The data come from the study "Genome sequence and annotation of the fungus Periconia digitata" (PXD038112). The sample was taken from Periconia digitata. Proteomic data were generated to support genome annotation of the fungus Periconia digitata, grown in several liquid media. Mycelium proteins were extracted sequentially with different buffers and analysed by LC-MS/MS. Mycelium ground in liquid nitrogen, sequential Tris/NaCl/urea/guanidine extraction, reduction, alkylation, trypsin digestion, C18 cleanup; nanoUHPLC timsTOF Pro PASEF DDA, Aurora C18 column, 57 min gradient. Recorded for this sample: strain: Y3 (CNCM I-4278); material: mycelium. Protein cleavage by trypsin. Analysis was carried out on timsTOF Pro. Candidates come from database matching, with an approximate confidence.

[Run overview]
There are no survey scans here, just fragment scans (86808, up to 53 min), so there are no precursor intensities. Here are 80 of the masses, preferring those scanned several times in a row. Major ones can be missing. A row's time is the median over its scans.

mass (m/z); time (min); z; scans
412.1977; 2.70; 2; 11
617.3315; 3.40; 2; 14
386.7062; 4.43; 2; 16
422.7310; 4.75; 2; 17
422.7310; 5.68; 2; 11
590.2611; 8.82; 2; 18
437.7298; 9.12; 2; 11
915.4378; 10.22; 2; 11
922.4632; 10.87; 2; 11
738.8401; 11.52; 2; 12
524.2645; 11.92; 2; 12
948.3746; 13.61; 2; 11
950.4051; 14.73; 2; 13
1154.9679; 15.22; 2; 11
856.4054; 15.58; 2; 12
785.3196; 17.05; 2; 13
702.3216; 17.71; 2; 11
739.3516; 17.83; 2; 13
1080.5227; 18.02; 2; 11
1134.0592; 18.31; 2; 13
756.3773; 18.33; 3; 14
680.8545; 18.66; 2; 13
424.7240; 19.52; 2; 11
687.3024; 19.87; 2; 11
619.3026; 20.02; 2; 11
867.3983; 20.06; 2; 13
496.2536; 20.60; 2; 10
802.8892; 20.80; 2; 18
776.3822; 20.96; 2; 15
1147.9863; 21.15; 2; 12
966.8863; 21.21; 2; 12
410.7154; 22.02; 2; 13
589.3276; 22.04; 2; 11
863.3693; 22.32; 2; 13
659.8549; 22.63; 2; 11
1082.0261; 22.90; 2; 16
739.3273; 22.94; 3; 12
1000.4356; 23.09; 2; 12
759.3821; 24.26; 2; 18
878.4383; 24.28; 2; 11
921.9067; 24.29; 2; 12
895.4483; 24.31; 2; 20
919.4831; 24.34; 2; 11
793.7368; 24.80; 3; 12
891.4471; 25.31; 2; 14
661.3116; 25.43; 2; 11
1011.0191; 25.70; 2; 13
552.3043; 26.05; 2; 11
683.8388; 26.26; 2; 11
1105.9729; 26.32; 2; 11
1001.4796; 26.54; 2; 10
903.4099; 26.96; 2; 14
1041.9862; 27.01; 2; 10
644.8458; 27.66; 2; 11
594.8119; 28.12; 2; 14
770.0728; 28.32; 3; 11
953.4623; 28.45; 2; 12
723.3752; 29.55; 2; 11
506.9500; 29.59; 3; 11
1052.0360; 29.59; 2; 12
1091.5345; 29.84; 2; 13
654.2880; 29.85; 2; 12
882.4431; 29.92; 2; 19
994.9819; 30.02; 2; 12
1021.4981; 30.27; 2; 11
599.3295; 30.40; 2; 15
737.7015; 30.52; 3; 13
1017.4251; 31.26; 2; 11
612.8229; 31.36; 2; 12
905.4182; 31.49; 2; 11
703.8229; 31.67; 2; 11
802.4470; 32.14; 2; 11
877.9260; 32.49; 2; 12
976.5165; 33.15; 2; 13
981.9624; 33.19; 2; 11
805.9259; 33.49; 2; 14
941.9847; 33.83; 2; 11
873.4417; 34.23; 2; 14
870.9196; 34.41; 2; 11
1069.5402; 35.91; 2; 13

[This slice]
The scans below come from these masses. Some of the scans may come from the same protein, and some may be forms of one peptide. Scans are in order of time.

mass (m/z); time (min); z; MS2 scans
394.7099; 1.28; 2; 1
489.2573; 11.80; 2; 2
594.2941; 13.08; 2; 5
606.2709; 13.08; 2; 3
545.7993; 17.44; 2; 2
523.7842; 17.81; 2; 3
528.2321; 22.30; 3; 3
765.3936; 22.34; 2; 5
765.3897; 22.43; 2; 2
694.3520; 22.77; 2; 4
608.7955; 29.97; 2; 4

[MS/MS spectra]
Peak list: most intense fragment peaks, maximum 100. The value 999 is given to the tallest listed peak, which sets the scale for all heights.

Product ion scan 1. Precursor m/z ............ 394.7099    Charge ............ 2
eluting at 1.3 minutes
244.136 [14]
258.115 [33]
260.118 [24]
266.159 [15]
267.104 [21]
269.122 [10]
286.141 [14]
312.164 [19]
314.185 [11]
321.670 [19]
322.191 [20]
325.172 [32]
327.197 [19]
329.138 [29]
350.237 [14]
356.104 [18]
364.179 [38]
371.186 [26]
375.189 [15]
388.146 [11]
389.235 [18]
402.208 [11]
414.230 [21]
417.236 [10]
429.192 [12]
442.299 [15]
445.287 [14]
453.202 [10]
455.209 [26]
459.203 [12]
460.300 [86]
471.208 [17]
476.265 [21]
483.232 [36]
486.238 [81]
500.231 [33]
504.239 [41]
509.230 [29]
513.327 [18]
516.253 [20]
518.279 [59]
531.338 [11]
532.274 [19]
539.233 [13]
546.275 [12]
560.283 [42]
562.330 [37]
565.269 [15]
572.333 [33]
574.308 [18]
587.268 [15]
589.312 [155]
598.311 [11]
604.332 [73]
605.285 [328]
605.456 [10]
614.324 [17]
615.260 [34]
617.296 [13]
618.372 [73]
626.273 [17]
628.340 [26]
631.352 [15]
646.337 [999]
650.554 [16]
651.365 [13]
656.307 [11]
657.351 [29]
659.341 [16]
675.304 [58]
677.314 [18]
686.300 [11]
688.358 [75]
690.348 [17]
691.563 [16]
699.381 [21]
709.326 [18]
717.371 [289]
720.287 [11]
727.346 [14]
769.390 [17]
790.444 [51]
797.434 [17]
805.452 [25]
Explained peaks:
y3: 389.235
y4: 518.279
y5: 589.312
y6: 646.337
y7: 717.371
internal-GAEL: 371.186
Assignment: AAGAELEK
P(correct): 0.80

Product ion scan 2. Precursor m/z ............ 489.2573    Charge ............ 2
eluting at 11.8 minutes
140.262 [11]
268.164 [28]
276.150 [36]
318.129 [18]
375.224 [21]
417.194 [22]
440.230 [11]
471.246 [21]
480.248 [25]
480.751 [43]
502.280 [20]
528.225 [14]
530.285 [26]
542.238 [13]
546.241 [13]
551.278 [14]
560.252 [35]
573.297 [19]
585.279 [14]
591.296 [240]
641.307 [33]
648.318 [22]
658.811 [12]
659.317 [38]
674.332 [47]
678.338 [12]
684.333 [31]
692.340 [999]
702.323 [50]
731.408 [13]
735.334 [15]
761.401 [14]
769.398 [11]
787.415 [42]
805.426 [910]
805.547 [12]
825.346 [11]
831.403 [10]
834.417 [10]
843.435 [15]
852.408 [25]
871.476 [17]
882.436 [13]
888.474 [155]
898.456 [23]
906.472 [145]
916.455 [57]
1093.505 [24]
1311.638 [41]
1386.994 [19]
Explained peaks:
y2: 276.150
y3: 375.224
y5: 591.296
y6: 692.340
y7: 805.426
y8: 906.472
b8: 831.403
y6-H2O: 674.332
y7-H2O: 787.415
y8-H2O: 888.474
b3-H2O: 268.164
b6-H2O: 585.279
parent-H2O++: 480.248
parent-NH3++: 480.751
internal-TTD: 318.129
internal-TTDV: 417.194
Assignment: ATLTTDVEK
P(correct): 0.99

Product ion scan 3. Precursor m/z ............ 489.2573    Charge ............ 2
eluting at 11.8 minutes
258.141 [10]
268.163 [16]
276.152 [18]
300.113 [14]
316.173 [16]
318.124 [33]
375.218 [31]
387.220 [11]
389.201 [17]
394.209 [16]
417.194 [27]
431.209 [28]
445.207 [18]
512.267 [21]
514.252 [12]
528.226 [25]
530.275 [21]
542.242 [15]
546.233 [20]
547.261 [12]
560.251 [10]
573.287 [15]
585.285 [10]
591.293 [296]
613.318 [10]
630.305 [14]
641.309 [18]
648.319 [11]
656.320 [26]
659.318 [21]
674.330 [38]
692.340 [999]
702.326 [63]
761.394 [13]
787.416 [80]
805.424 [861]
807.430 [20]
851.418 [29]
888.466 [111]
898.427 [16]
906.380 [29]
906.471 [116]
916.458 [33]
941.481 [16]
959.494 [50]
The same precursor as scan 2 and at about the same time. The peaks in common include scan 2's y2, y3, y5, y6, y7 and y8.
Explained peaks:
y2: 276.152
y3: 375.218
y5: 591.293
y6: 692.340
y7: 805.424
y8: 906.471
b4: 387.220
y2-H2O: 258.141
y5-H2O: 573.287
y6-H2O: 674.330
y7-H2O: 787.416
y7-H2O++: 394.209
y8-H2O: 888.466
b3-H2O: 268.163
b6-H2O: 585.285
internal-TTD: 318.124
internal-TTDV: 417.194
internal-LTTD: 431.209
Assignment: ATLTTDVEK
P(correct): 0.99

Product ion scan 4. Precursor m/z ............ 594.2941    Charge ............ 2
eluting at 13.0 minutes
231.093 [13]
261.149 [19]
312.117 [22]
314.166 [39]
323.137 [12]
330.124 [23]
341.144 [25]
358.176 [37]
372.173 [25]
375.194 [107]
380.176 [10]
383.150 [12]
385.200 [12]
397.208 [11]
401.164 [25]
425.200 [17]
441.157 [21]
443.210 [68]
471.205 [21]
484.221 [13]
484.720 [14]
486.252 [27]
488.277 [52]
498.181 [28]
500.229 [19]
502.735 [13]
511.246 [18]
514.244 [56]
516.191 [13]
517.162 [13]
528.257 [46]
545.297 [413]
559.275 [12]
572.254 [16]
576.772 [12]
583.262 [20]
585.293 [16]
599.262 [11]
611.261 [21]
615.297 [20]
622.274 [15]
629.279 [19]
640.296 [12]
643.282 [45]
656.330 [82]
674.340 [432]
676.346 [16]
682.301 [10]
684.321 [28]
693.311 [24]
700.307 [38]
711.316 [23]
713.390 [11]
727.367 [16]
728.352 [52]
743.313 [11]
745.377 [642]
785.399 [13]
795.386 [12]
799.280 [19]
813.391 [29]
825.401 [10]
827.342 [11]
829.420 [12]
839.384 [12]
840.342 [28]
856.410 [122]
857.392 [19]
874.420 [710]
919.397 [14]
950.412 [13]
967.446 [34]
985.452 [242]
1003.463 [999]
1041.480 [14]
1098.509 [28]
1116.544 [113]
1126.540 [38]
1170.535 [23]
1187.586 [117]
Explained peaks:
y2: 261.149
y3: 375.194
y4: 488.277
y5: 545.297
y6: 674.340
y7: 745.377
y8: 874.420
y9: 1003.463
y10: 1116.544
b3: 314.166
b4: 443.210
b5: 514.244
b6: 643.282
b7: 700.307
b8: 813.391
b10: 1041.480
y6-H2O: 656.330
y7-H2O: 727.367
y7-NH3: 728.352
y8-H2O: 856.410
y8-NH3: 857.392
y9-H2O: 985.452
b4-H2O: 425.200
b7-H2O: 682.301
b8-H2O: 795.386
a5: 486.252
a8: 785.399
parent-H2O++: 585.293
parent: 1187.586
internal-EEA-H2O: 312.117
internal-EEA: 330.124
internal-LEE: 372.173
Assignment: ALEEAEGLNNK
P(correct): 0.99

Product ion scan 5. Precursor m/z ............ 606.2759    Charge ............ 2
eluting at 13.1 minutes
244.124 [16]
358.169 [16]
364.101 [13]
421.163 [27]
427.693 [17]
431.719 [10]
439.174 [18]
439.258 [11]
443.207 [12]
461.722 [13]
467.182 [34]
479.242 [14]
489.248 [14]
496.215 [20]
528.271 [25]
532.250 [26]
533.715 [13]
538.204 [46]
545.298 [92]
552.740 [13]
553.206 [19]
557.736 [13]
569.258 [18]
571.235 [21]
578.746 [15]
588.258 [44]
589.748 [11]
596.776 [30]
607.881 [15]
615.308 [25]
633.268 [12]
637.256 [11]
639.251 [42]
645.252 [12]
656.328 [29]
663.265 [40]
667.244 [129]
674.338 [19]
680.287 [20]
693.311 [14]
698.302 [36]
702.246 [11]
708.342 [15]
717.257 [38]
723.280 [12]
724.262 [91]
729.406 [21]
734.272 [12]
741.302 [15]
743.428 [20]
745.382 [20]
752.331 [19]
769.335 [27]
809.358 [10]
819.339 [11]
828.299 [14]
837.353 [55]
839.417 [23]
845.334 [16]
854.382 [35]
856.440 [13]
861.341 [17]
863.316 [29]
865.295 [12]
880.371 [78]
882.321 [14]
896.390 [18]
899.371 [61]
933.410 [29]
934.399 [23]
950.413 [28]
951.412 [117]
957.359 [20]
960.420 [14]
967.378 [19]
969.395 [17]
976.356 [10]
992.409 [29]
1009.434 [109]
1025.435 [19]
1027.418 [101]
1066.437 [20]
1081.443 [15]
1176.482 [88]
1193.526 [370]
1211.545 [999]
Relative to scan 4, the neutral mass is about 23.96 Da heavier. Shared peaks include that scan's b4 and y5. Shifted by that mass: that scan's b6 to 667.244, b7 to 724.262, b8 to 837.353, y6 to 698.302, y7 to 769.335.
Explained peaks:
y5: 545.298
y6: 698.302
y7: 769.335
y9: 1027.418
b4: 443.207
b6: 667.244
b7: 724.262
b8: 837.353
b9: 951.412
y2-NH3: 244.124
y3-NH3: 358.169
y5-NH3: 528.271
y6-H2O: 680.287
y8-H2O: 880.371
y9-H2O: 1009.434
b8-H2O: 819.339
a6: 639.251
a8: 809.358
parent: 1211.545
Assignment: ALEEAEGLNNK plus an aluminium ion in place of three protons (+23.958 Da), site not determined
P(correct): 0.90

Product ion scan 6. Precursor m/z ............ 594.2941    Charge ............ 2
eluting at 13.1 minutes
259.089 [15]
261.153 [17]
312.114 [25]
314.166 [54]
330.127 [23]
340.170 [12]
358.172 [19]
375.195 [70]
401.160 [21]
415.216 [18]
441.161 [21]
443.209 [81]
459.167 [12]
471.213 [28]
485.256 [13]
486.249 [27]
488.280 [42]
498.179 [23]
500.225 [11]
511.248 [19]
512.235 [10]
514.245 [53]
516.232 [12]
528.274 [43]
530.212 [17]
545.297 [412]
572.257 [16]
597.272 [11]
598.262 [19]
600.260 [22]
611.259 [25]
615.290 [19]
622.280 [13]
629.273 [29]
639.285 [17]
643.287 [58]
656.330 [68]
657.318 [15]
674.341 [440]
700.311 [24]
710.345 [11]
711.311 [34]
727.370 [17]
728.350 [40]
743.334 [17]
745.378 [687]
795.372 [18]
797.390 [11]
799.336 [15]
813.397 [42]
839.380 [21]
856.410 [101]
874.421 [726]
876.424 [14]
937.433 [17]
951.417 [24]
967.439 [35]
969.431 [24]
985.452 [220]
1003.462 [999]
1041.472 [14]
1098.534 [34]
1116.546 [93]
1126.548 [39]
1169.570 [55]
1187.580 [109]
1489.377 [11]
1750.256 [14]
The same precursor as scan 4 and at about the same time. The peaks in common include scan 4's y3, y4, y5, y6, y7, y8, y9 and y10.
Explained peaks:
y2: 261.153
y3: 375.195
y4: 488.280
y5: 545.297
y6: 674.341
y7: 745.378
y8: 874.421
y9: 1003.462
y10: 1116.546
b3: 314.166
b4: 443.209
b5: 514.245
b6: 643.287
b7: 700.311
b8: 813.397
b10: 1041.472
y3-NH3: 358.172
y5-NH3: 528.274
y6-H2O: 656.330
y6-NH3: 657.318
y7-H2O: 727.370
y7-NH3: 728.350
y8-H2O: 856.410
y9-H2O: 985.452
y10-H2O: 1098.534
b8-H2O: 795.372
a4: 415.216
a5: 486.249
a6: 615.290
parent: 1187.580
internal-EE: 259.089
internal-EEA-H2O: 312.114
internal-EEA: 330.127
internal-EEAE: 459.167
Assignment: ALEEAEGLNNK
P(correct): 0.99

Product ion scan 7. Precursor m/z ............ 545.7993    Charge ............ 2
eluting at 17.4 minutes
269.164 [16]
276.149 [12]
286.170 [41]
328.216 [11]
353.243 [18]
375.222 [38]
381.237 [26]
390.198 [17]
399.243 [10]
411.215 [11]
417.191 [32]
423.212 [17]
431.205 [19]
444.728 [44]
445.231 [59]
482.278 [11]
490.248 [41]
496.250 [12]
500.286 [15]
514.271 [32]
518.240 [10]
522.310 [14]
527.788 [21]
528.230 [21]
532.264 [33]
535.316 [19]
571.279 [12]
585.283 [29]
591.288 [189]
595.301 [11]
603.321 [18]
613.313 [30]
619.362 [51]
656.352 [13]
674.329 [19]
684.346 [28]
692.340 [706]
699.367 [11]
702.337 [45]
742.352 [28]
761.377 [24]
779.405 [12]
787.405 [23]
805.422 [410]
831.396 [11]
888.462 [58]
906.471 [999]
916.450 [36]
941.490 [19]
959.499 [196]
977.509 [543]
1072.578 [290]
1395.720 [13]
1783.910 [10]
Relative to scan 2, this peptide measures about 113.08 Da heavier. Shared peaks include scan 2's y2, y3, y5, y6, y7 and y8.
Explained peaks:
y2: 276.149
y3: 375.222
y4: 490.248
y5: 591.288
y6: 692.340
y7: 805.422
y8: 906.471
y9: 977.509
b3: 286.170
y6-H2O: 674.329
y7-H2O: 787.405
y8-H2O: 888.462
y8-H2O++: 444.728
y8-NH3++: 445.231
y9-H2O: 959.499
Assignment: IATLTTDVEK
P(correct): 0.99

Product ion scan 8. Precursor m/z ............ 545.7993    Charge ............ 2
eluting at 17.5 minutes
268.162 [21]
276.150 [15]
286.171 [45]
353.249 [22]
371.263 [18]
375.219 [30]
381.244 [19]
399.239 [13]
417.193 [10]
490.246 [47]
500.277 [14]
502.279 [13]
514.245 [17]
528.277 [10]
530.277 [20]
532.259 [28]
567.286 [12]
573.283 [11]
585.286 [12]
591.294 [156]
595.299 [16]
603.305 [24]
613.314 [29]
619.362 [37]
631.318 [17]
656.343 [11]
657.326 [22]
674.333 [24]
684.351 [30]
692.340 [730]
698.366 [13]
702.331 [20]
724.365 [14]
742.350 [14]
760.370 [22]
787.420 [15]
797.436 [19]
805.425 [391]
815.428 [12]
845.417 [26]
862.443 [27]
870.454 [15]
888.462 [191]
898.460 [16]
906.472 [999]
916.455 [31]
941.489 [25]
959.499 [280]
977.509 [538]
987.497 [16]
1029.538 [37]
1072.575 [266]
The same precursor as scan 7 and at about the same time. The peaks in common include scan 7's y2, y3, y4, y5, y6, y7, y8 and y9.
Explained peaks:
y2: 276.150
y3: 375.219
y4: 490.246
y5: 591.294
y6: 692.340
y7: 805.425
y8: 906.472
y9: 977.509
b3: 286.171
y5-H2O: 573.283
y6-H2O: 674.333
y7-H2O: 787.420
y8-H2O: 888.462
y9-H2O: 959.499
b3-H2O: 268.162
b4-H2O: 381.244
b7-H2O: 698.366
b8-H2O: 797.436
internal-TTDV: 417.193
Assignment: IATLTTDVEK
P(correct): 0.99

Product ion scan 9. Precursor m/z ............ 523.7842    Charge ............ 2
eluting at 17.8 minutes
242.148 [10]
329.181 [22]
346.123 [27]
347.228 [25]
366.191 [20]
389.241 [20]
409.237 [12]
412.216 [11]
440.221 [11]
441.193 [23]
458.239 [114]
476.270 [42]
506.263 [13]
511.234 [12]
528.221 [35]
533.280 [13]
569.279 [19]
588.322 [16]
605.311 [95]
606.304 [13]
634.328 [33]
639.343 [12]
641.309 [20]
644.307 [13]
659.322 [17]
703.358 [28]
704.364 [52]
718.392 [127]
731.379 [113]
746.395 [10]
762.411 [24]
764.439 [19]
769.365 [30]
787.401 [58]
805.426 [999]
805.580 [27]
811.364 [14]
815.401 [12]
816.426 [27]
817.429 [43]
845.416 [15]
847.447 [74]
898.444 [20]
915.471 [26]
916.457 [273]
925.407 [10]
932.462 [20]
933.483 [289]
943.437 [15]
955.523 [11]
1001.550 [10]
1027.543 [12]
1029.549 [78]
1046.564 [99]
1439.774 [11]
Explained peaks:
y3: 347.228
y4: 476.270
y5: 605.311
y6: 718.392
y7: 805.426
y8: 933.483
b2: 242.148
b3: 329.181
y8-H2O: 915.471
y8-NH3: 916.457
y8-H2O++: 458.239
b7-H2O: 769.365
parent: 1046.564
internal-EES: 346.123
Assignment: IQSLEESIK
P(correct): 0.99

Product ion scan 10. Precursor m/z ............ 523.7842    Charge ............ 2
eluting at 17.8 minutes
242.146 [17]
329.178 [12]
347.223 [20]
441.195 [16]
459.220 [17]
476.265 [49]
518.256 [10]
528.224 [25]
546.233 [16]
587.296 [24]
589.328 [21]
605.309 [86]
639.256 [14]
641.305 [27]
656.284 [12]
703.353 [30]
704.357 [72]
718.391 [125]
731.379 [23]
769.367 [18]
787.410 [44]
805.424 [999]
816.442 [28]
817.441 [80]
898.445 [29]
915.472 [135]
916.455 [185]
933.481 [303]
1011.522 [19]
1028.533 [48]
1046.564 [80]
Same precursor as scan 9 and at about the same time. Shared peaks include that scan's b2, b3, y3, y4, y5, y6, y7 and y8.
Explained peaks:
y3: 347.223
y4: 476.265
y5: 605.309
y6: 718.391
y7: 805.424
y8: 933.481
b2: 242.146
b3: 329.178
y5-H2O: 587.296
y7-H2O: 787.410
y8-H2O: 915.472
y8-NH3: 916.455
b7-H2O: 769.367
parent: 1046.564
Assignment: IQSLEESIK
P(correct): 0.99

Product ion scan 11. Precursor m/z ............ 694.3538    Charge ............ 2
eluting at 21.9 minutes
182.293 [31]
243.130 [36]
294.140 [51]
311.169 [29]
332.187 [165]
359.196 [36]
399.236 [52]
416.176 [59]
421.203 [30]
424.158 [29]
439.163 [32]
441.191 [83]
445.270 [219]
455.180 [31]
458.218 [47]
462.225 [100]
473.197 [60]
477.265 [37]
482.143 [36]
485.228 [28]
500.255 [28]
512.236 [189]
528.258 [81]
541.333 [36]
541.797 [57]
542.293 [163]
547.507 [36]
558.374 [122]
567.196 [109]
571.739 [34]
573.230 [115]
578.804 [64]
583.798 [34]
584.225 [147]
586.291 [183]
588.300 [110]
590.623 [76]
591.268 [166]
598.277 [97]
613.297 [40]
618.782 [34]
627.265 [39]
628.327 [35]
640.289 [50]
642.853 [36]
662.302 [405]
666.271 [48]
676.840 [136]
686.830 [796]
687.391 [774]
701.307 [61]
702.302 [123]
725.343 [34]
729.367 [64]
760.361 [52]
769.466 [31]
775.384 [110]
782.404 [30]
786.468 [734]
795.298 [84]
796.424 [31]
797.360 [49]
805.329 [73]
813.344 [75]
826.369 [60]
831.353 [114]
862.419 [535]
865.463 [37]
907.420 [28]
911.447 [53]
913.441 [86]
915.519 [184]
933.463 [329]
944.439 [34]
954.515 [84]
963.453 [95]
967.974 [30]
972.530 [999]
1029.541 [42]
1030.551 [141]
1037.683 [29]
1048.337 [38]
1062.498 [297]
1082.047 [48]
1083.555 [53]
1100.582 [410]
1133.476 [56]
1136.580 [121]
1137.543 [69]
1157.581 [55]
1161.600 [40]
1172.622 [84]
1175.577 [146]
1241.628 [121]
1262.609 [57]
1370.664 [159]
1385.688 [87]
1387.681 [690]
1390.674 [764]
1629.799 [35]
Explained peaks:
y3: 332.187
y4: 445.270
y6: 687.391
y7: 786.468
y8: 915.519
y9: 972.530
y10: 1100.582
b4: 416.176
b5: 473.197
b7: 701.307
y5-NH3: 541.333
y9-H2O: 954.515
y10-NH3: 1083.555
y10-H2O++: 541.797
y10-NH3++: 542.293
y12-NH3: 1241.628
b5-H2O: 455.180
b6-H2O: 584.225
Assignment: ESAQGEVEILNAK
P(correct): 0.99

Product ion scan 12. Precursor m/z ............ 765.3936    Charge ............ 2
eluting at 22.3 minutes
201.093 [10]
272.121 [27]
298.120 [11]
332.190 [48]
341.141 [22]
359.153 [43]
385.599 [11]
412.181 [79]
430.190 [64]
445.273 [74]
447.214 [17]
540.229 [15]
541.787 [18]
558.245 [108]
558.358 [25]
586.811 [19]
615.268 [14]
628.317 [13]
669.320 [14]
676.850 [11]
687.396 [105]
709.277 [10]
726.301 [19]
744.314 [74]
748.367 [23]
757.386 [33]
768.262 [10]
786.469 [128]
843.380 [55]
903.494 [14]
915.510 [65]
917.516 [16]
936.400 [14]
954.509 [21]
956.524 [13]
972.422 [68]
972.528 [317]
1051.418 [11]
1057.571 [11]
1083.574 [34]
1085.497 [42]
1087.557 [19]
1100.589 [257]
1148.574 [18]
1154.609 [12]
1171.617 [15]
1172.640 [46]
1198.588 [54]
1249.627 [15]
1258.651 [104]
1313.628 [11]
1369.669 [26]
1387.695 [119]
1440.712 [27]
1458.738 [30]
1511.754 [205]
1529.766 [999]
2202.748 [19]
Relative to scan 11, this peptide measures about 142.08 Da heavier. Shared peaks include scan 11's y3, y4, y6, y7, y8, y9 and y10. Moved by the same mass: scan 11's b4 to 558.245 (b6 here), b5 to 615.268 (b7 here), b7 to 843.380 (b9 here).
Explained peaks:
y3: 332.190
y4: 445.273
y5: 558.358
y6: 687.396
y7: 786.469
y8: 915.510
y9: 972.528
y10: 1100.589
y11: 1171.617
y12: 1258.651
y13: 1387.695
y14: 1458.738
b3: 272.121
b4: 359.153
b5: 430.190
b6: 558.245
b7: 615.268
b8: 744.314
b9: 843.380
b10: 972.422
b11: 1085.497
b12: 1198.588
y9-H2O: 954.509
y10-NH3: 1083.574
y10-H2O++: 541.787
y11-NH3: 1154.609
y13-H2O: 1369.669
y14-H2O: 1440.712
b4-H2O: 341.141
b5-H2O: 412.181
b6-H2O: 540.229
b8-H2O: 726.301
parent: 1529.766
Assignment: AAESAQGEVEILNAK
P(correct): 0.99

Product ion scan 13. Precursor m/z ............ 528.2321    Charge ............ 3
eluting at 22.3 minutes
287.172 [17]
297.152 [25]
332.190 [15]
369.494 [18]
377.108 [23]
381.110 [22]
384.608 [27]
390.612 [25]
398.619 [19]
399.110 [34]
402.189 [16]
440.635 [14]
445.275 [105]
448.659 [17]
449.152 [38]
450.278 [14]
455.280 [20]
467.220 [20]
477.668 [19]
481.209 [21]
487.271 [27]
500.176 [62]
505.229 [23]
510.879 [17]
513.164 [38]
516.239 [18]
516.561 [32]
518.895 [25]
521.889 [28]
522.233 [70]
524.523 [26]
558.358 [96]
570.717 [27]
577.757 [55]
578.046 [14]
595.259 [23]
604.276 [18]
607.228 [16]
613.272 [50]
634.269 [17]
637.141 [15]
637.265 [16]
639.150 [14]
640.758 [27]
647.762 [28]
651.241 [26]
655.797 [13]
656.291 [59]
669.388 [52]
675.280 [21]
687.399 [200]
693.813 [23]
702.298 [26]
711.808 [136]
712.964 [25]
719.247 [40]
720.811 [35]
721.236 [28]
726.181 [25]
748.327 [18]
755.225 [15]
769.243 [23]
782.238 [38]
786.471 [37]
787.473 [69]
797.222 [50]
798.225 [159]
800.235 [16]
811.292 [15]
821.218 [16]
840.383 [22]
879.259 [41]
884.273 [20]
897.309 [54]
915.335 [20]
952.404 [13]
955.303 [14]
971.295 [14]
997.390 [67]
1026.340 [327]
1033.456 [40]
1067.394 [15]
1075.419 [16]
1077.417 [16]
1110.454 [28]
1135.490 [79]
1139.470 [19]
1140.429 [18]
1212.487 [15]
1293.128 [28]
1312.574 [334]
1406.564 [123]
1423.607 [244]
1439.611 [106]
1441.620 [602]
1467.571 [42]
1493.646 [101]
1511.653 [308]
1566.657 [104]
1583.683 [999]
Against scan 12, this peptide measures about 52.90 Da heavier. Shared peaks include scan 12's y3, y4, y5, y6 and y7. Moved by the same mass: that scan's b8 to 797.222, y14 to 1511.653.
Explained peaks:
y3: 332.190
y4: 445.275
y5: 558.358
y6: 687.399
y7: 786.471
y12++: 656.291
y13++: 720.811
y14: 1511.653
b8: 797.222
y6-H2O: 669.388
y10-H2O: 1135.490
y13-NH3: 1423.607
y13-H2O++: 711.808
y14-H2O: 1493.646
b9-NH3: 879.259
parent-H2O+++: 522.233
Assignment: AAESAQGEVEILNAK + an iron(III) ion in place of three protons (+52.911 Da) (site open)
P(correct): 0.90

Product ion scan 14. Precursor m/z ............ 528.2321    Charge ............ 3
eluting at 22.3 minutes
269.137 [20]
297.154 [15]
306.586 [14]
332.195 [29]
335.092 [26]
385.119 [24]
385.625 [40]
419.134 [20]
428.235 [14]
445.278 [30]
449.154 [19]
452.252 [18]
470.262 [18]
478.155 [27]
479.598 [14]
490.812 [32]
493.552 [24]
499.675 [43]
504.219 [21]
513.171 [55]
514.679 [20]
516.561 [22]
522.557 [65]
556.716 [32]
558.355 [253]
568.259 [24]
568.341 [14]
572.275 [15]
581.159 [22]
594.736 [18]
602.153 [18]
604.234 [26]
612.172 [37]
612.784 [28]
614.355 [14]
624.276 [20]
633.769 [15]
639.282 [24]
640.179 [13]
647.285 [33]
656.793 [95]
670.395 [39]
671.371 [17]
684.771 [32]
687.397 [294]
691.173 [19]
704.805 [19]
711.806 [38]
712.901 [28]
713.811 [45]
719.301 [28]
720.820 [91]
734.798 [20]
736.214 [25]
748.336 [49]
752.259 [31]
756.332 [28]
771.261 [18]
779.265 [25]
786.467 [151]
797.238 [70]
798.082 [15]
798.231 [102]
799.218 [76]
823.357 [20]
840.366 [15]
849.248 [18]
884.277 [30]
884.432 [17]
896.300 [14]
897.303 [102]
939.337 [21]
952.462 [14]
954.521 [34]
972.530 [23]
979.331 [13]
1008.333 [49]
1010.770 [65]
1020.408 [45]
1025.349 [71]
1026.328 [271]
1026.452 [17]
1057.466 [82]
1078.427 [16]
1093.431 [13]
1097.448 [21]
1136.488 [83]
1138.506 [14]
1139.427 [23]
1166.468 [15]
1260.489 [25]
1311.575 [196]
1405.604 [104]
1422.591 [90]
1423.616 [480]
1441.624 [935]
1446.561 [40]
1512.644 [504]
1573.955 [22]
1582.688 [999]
Same precursor as scan 13 and at about the same time. The peaks in common include scan 13's b8, y3, y4, y5, y6, y7 and y13++.
Explained peaks:
y3: 332.195
y4: 445.278
y5: 558.355
y6: 687.397
y7: 786.467
y11++: 612.784
y12: 1311.575
y13++: 720.820
y14++: 756.332
b8: 797.238
b9: 896.300
b10: 1025.349
y9-H2O++: 504.219
y10-NH3: 1136.488
y10-H2O++: 568.259
y12-H2O++: 647.285
y13-H2O: 1422.591
y13-NH3: 1423.616
y13-H2O++: 711.806
parent-NH3+++: 522.557
parent: 1582.688
internal-EILN: 470.262
Assignment: AAESAQGEVEILNAK plus an iron(III) ion in place of three protons (+52.911 Da), site not determined
P(correct): 0.90

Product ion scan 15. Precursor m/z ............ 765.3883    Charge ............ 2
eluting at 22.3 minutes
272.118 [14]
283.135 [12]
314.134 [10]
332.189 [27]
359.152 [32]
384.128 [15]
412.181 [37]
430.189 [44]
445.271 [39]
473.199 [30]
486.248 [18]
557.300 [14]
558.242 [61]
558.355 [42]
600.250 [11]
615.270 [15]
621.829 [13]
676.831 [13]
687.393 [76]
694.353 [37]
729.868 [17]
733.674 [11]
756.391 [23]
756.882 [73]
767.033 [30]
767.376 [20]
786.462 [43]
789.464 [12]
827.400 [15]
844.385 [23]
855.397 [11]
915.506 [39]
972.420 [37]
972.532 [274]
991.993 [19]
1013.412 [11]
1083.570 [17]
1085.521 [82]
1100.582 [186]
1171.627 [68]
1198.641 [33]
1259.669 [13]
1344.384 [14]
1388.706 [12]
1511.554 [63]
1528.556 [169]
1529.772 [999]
The same precursor as scan 12 and at about the same time. Recurring here: that scan's y4, y5, y6, y7, y8, y9, y10 and y11.
Explained peaks:
y3: 332.189
y4: 445.271
y5: 558.355
y6: 687.393
y7: 786.462
y8: 915.506
y9: 972.532
y10: 1100.582
y11: 1171.627
y13++: 694.353
y14++: 729.868
b3: 272.118
b4: 359.152
b5: 430.189
b6: 558.242
b7: 615.270
b10: 972.420
b11: 1085.521
y10-NH3: 1083.570
b5-H2O: 412.181
parent-H2O++: 756.391
parent-NH3++: 756.882
parent: 1529.772
Assignment: AAESAQGEVEILNAK
P(correct): 0.99

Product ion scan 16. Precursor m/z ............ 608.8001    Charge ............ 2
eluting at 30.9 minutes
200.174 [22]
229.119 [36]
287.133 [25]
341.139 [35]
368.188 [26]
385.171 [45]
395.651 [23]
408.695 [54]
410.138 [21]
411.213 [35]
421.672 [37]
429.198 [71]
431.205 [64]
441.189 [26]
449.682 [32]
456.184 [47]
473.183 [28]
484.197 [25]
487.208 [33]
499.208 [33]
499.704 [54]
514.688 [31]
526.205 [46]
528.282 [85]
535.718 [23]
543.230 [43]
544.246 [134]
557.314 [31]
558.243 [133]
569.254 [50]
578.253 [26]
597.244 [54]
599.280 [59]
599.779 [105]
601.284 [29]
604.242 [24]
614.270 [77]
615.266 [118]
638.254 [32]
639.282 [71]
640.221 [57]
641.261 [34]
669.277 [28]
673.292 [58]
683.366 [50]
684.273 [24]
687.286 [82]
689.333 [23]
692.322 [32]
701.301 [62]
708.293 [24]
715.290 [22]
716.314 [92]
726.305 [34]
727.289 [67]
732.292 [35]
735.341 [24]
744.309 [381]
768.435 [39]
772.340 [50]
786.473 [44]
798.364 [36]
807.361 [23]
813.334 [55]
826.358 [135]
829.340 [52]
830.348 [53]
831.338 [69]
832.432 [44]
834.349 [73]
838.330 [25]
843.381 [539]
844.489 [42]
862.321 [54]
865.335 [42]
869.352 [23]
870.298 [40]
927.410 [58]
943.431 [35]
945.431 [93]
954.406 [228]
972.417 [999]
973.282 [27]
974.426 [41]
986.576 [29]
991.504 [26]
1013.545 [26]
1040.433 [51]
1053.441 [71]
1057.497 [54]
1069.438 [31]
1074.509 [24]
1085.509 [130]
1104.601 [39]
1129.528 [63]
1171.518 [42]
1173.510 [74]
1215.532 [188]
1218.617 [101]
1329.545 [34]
Against scan 15, this peptide measures about 313.18 Da lighter. Recurring here: that scan's b6, b7, b10 and b11.
Explained peaks:
y10: 1074.509
b6: 558.243
b7: 615.266
b8: 744.309
b9: 843.381
b10: 972.417
b11: 1085.509
y10-NH3: 1057.497
b4-H2O: 341.139
b8-H2O: 726.305
b8-NH3: 727.289
b9-NH3: 826.358
b10-H2O: 954.406
a8: 716.314
internal-SAQ: 287.133
Assignment: AAESAQGEVEIL
P(correct): 0.98

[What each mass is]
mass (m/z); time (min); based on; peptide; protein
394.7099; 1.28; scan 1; AAGAELEK (uncertain); Uncharacterized protein (A0A9W4UFV2), if the peptide is right
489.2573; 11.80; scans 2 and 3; ATLTTDVEK; Uncharacterized protein (A0A9W4UFV2)
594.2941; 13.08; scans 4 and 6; ALEEAEGLNNK; Uncharacterized protein (A0A9W4UFV2)
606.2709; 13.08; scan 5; ALEEAEGLNNK with an aluminium ion in place of three protons (+23.958 Da); the site is not settled; Uncharacterized protein (A0A9W4UFV2)
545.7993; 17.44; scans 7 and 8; IATLTTDVEK; Uncharacterized protein (A0A9W4UFV2)
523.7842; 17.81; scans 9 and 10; IQSLEESIK; Uncharacterized protein (A0A9W4UFV2)
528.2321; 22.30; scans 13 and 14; AAESAQGEVEILNAK, carrying an iron(III) ion in place of three protons (+52.911 Da) at an undetermined site; Uncharacterized protein (A0A9W4UFV2)
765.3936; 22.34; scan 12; AAESAQGEVEILNAK; Uncharacterized protein (A0A9W4UFV2)
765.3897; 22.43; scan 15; AAESAQGEVEILNAK; Uncharacterized protein (A0A9W4UFV2)
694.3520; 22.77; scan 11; ESAQGEVEILNAK; Uncharacterized protein (A0A9W4UFV2)
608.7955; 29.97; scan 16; AAESAQGEVEIL; Uncharacterized protein (A0A9W4UFV2)

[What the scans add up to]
- Scans 2, 3, 4, 5, 6, 7, 8, 9, 10, 11, 12, 13, 14, 15 and 16: 7 peptides of Uncharacterized protein (PDIGIT_LOCUS7175, A0A9W4UFV2). These scans cover residues 967-986 and 1015-1039 of its 1320 residues. Scan 1 may belong here too.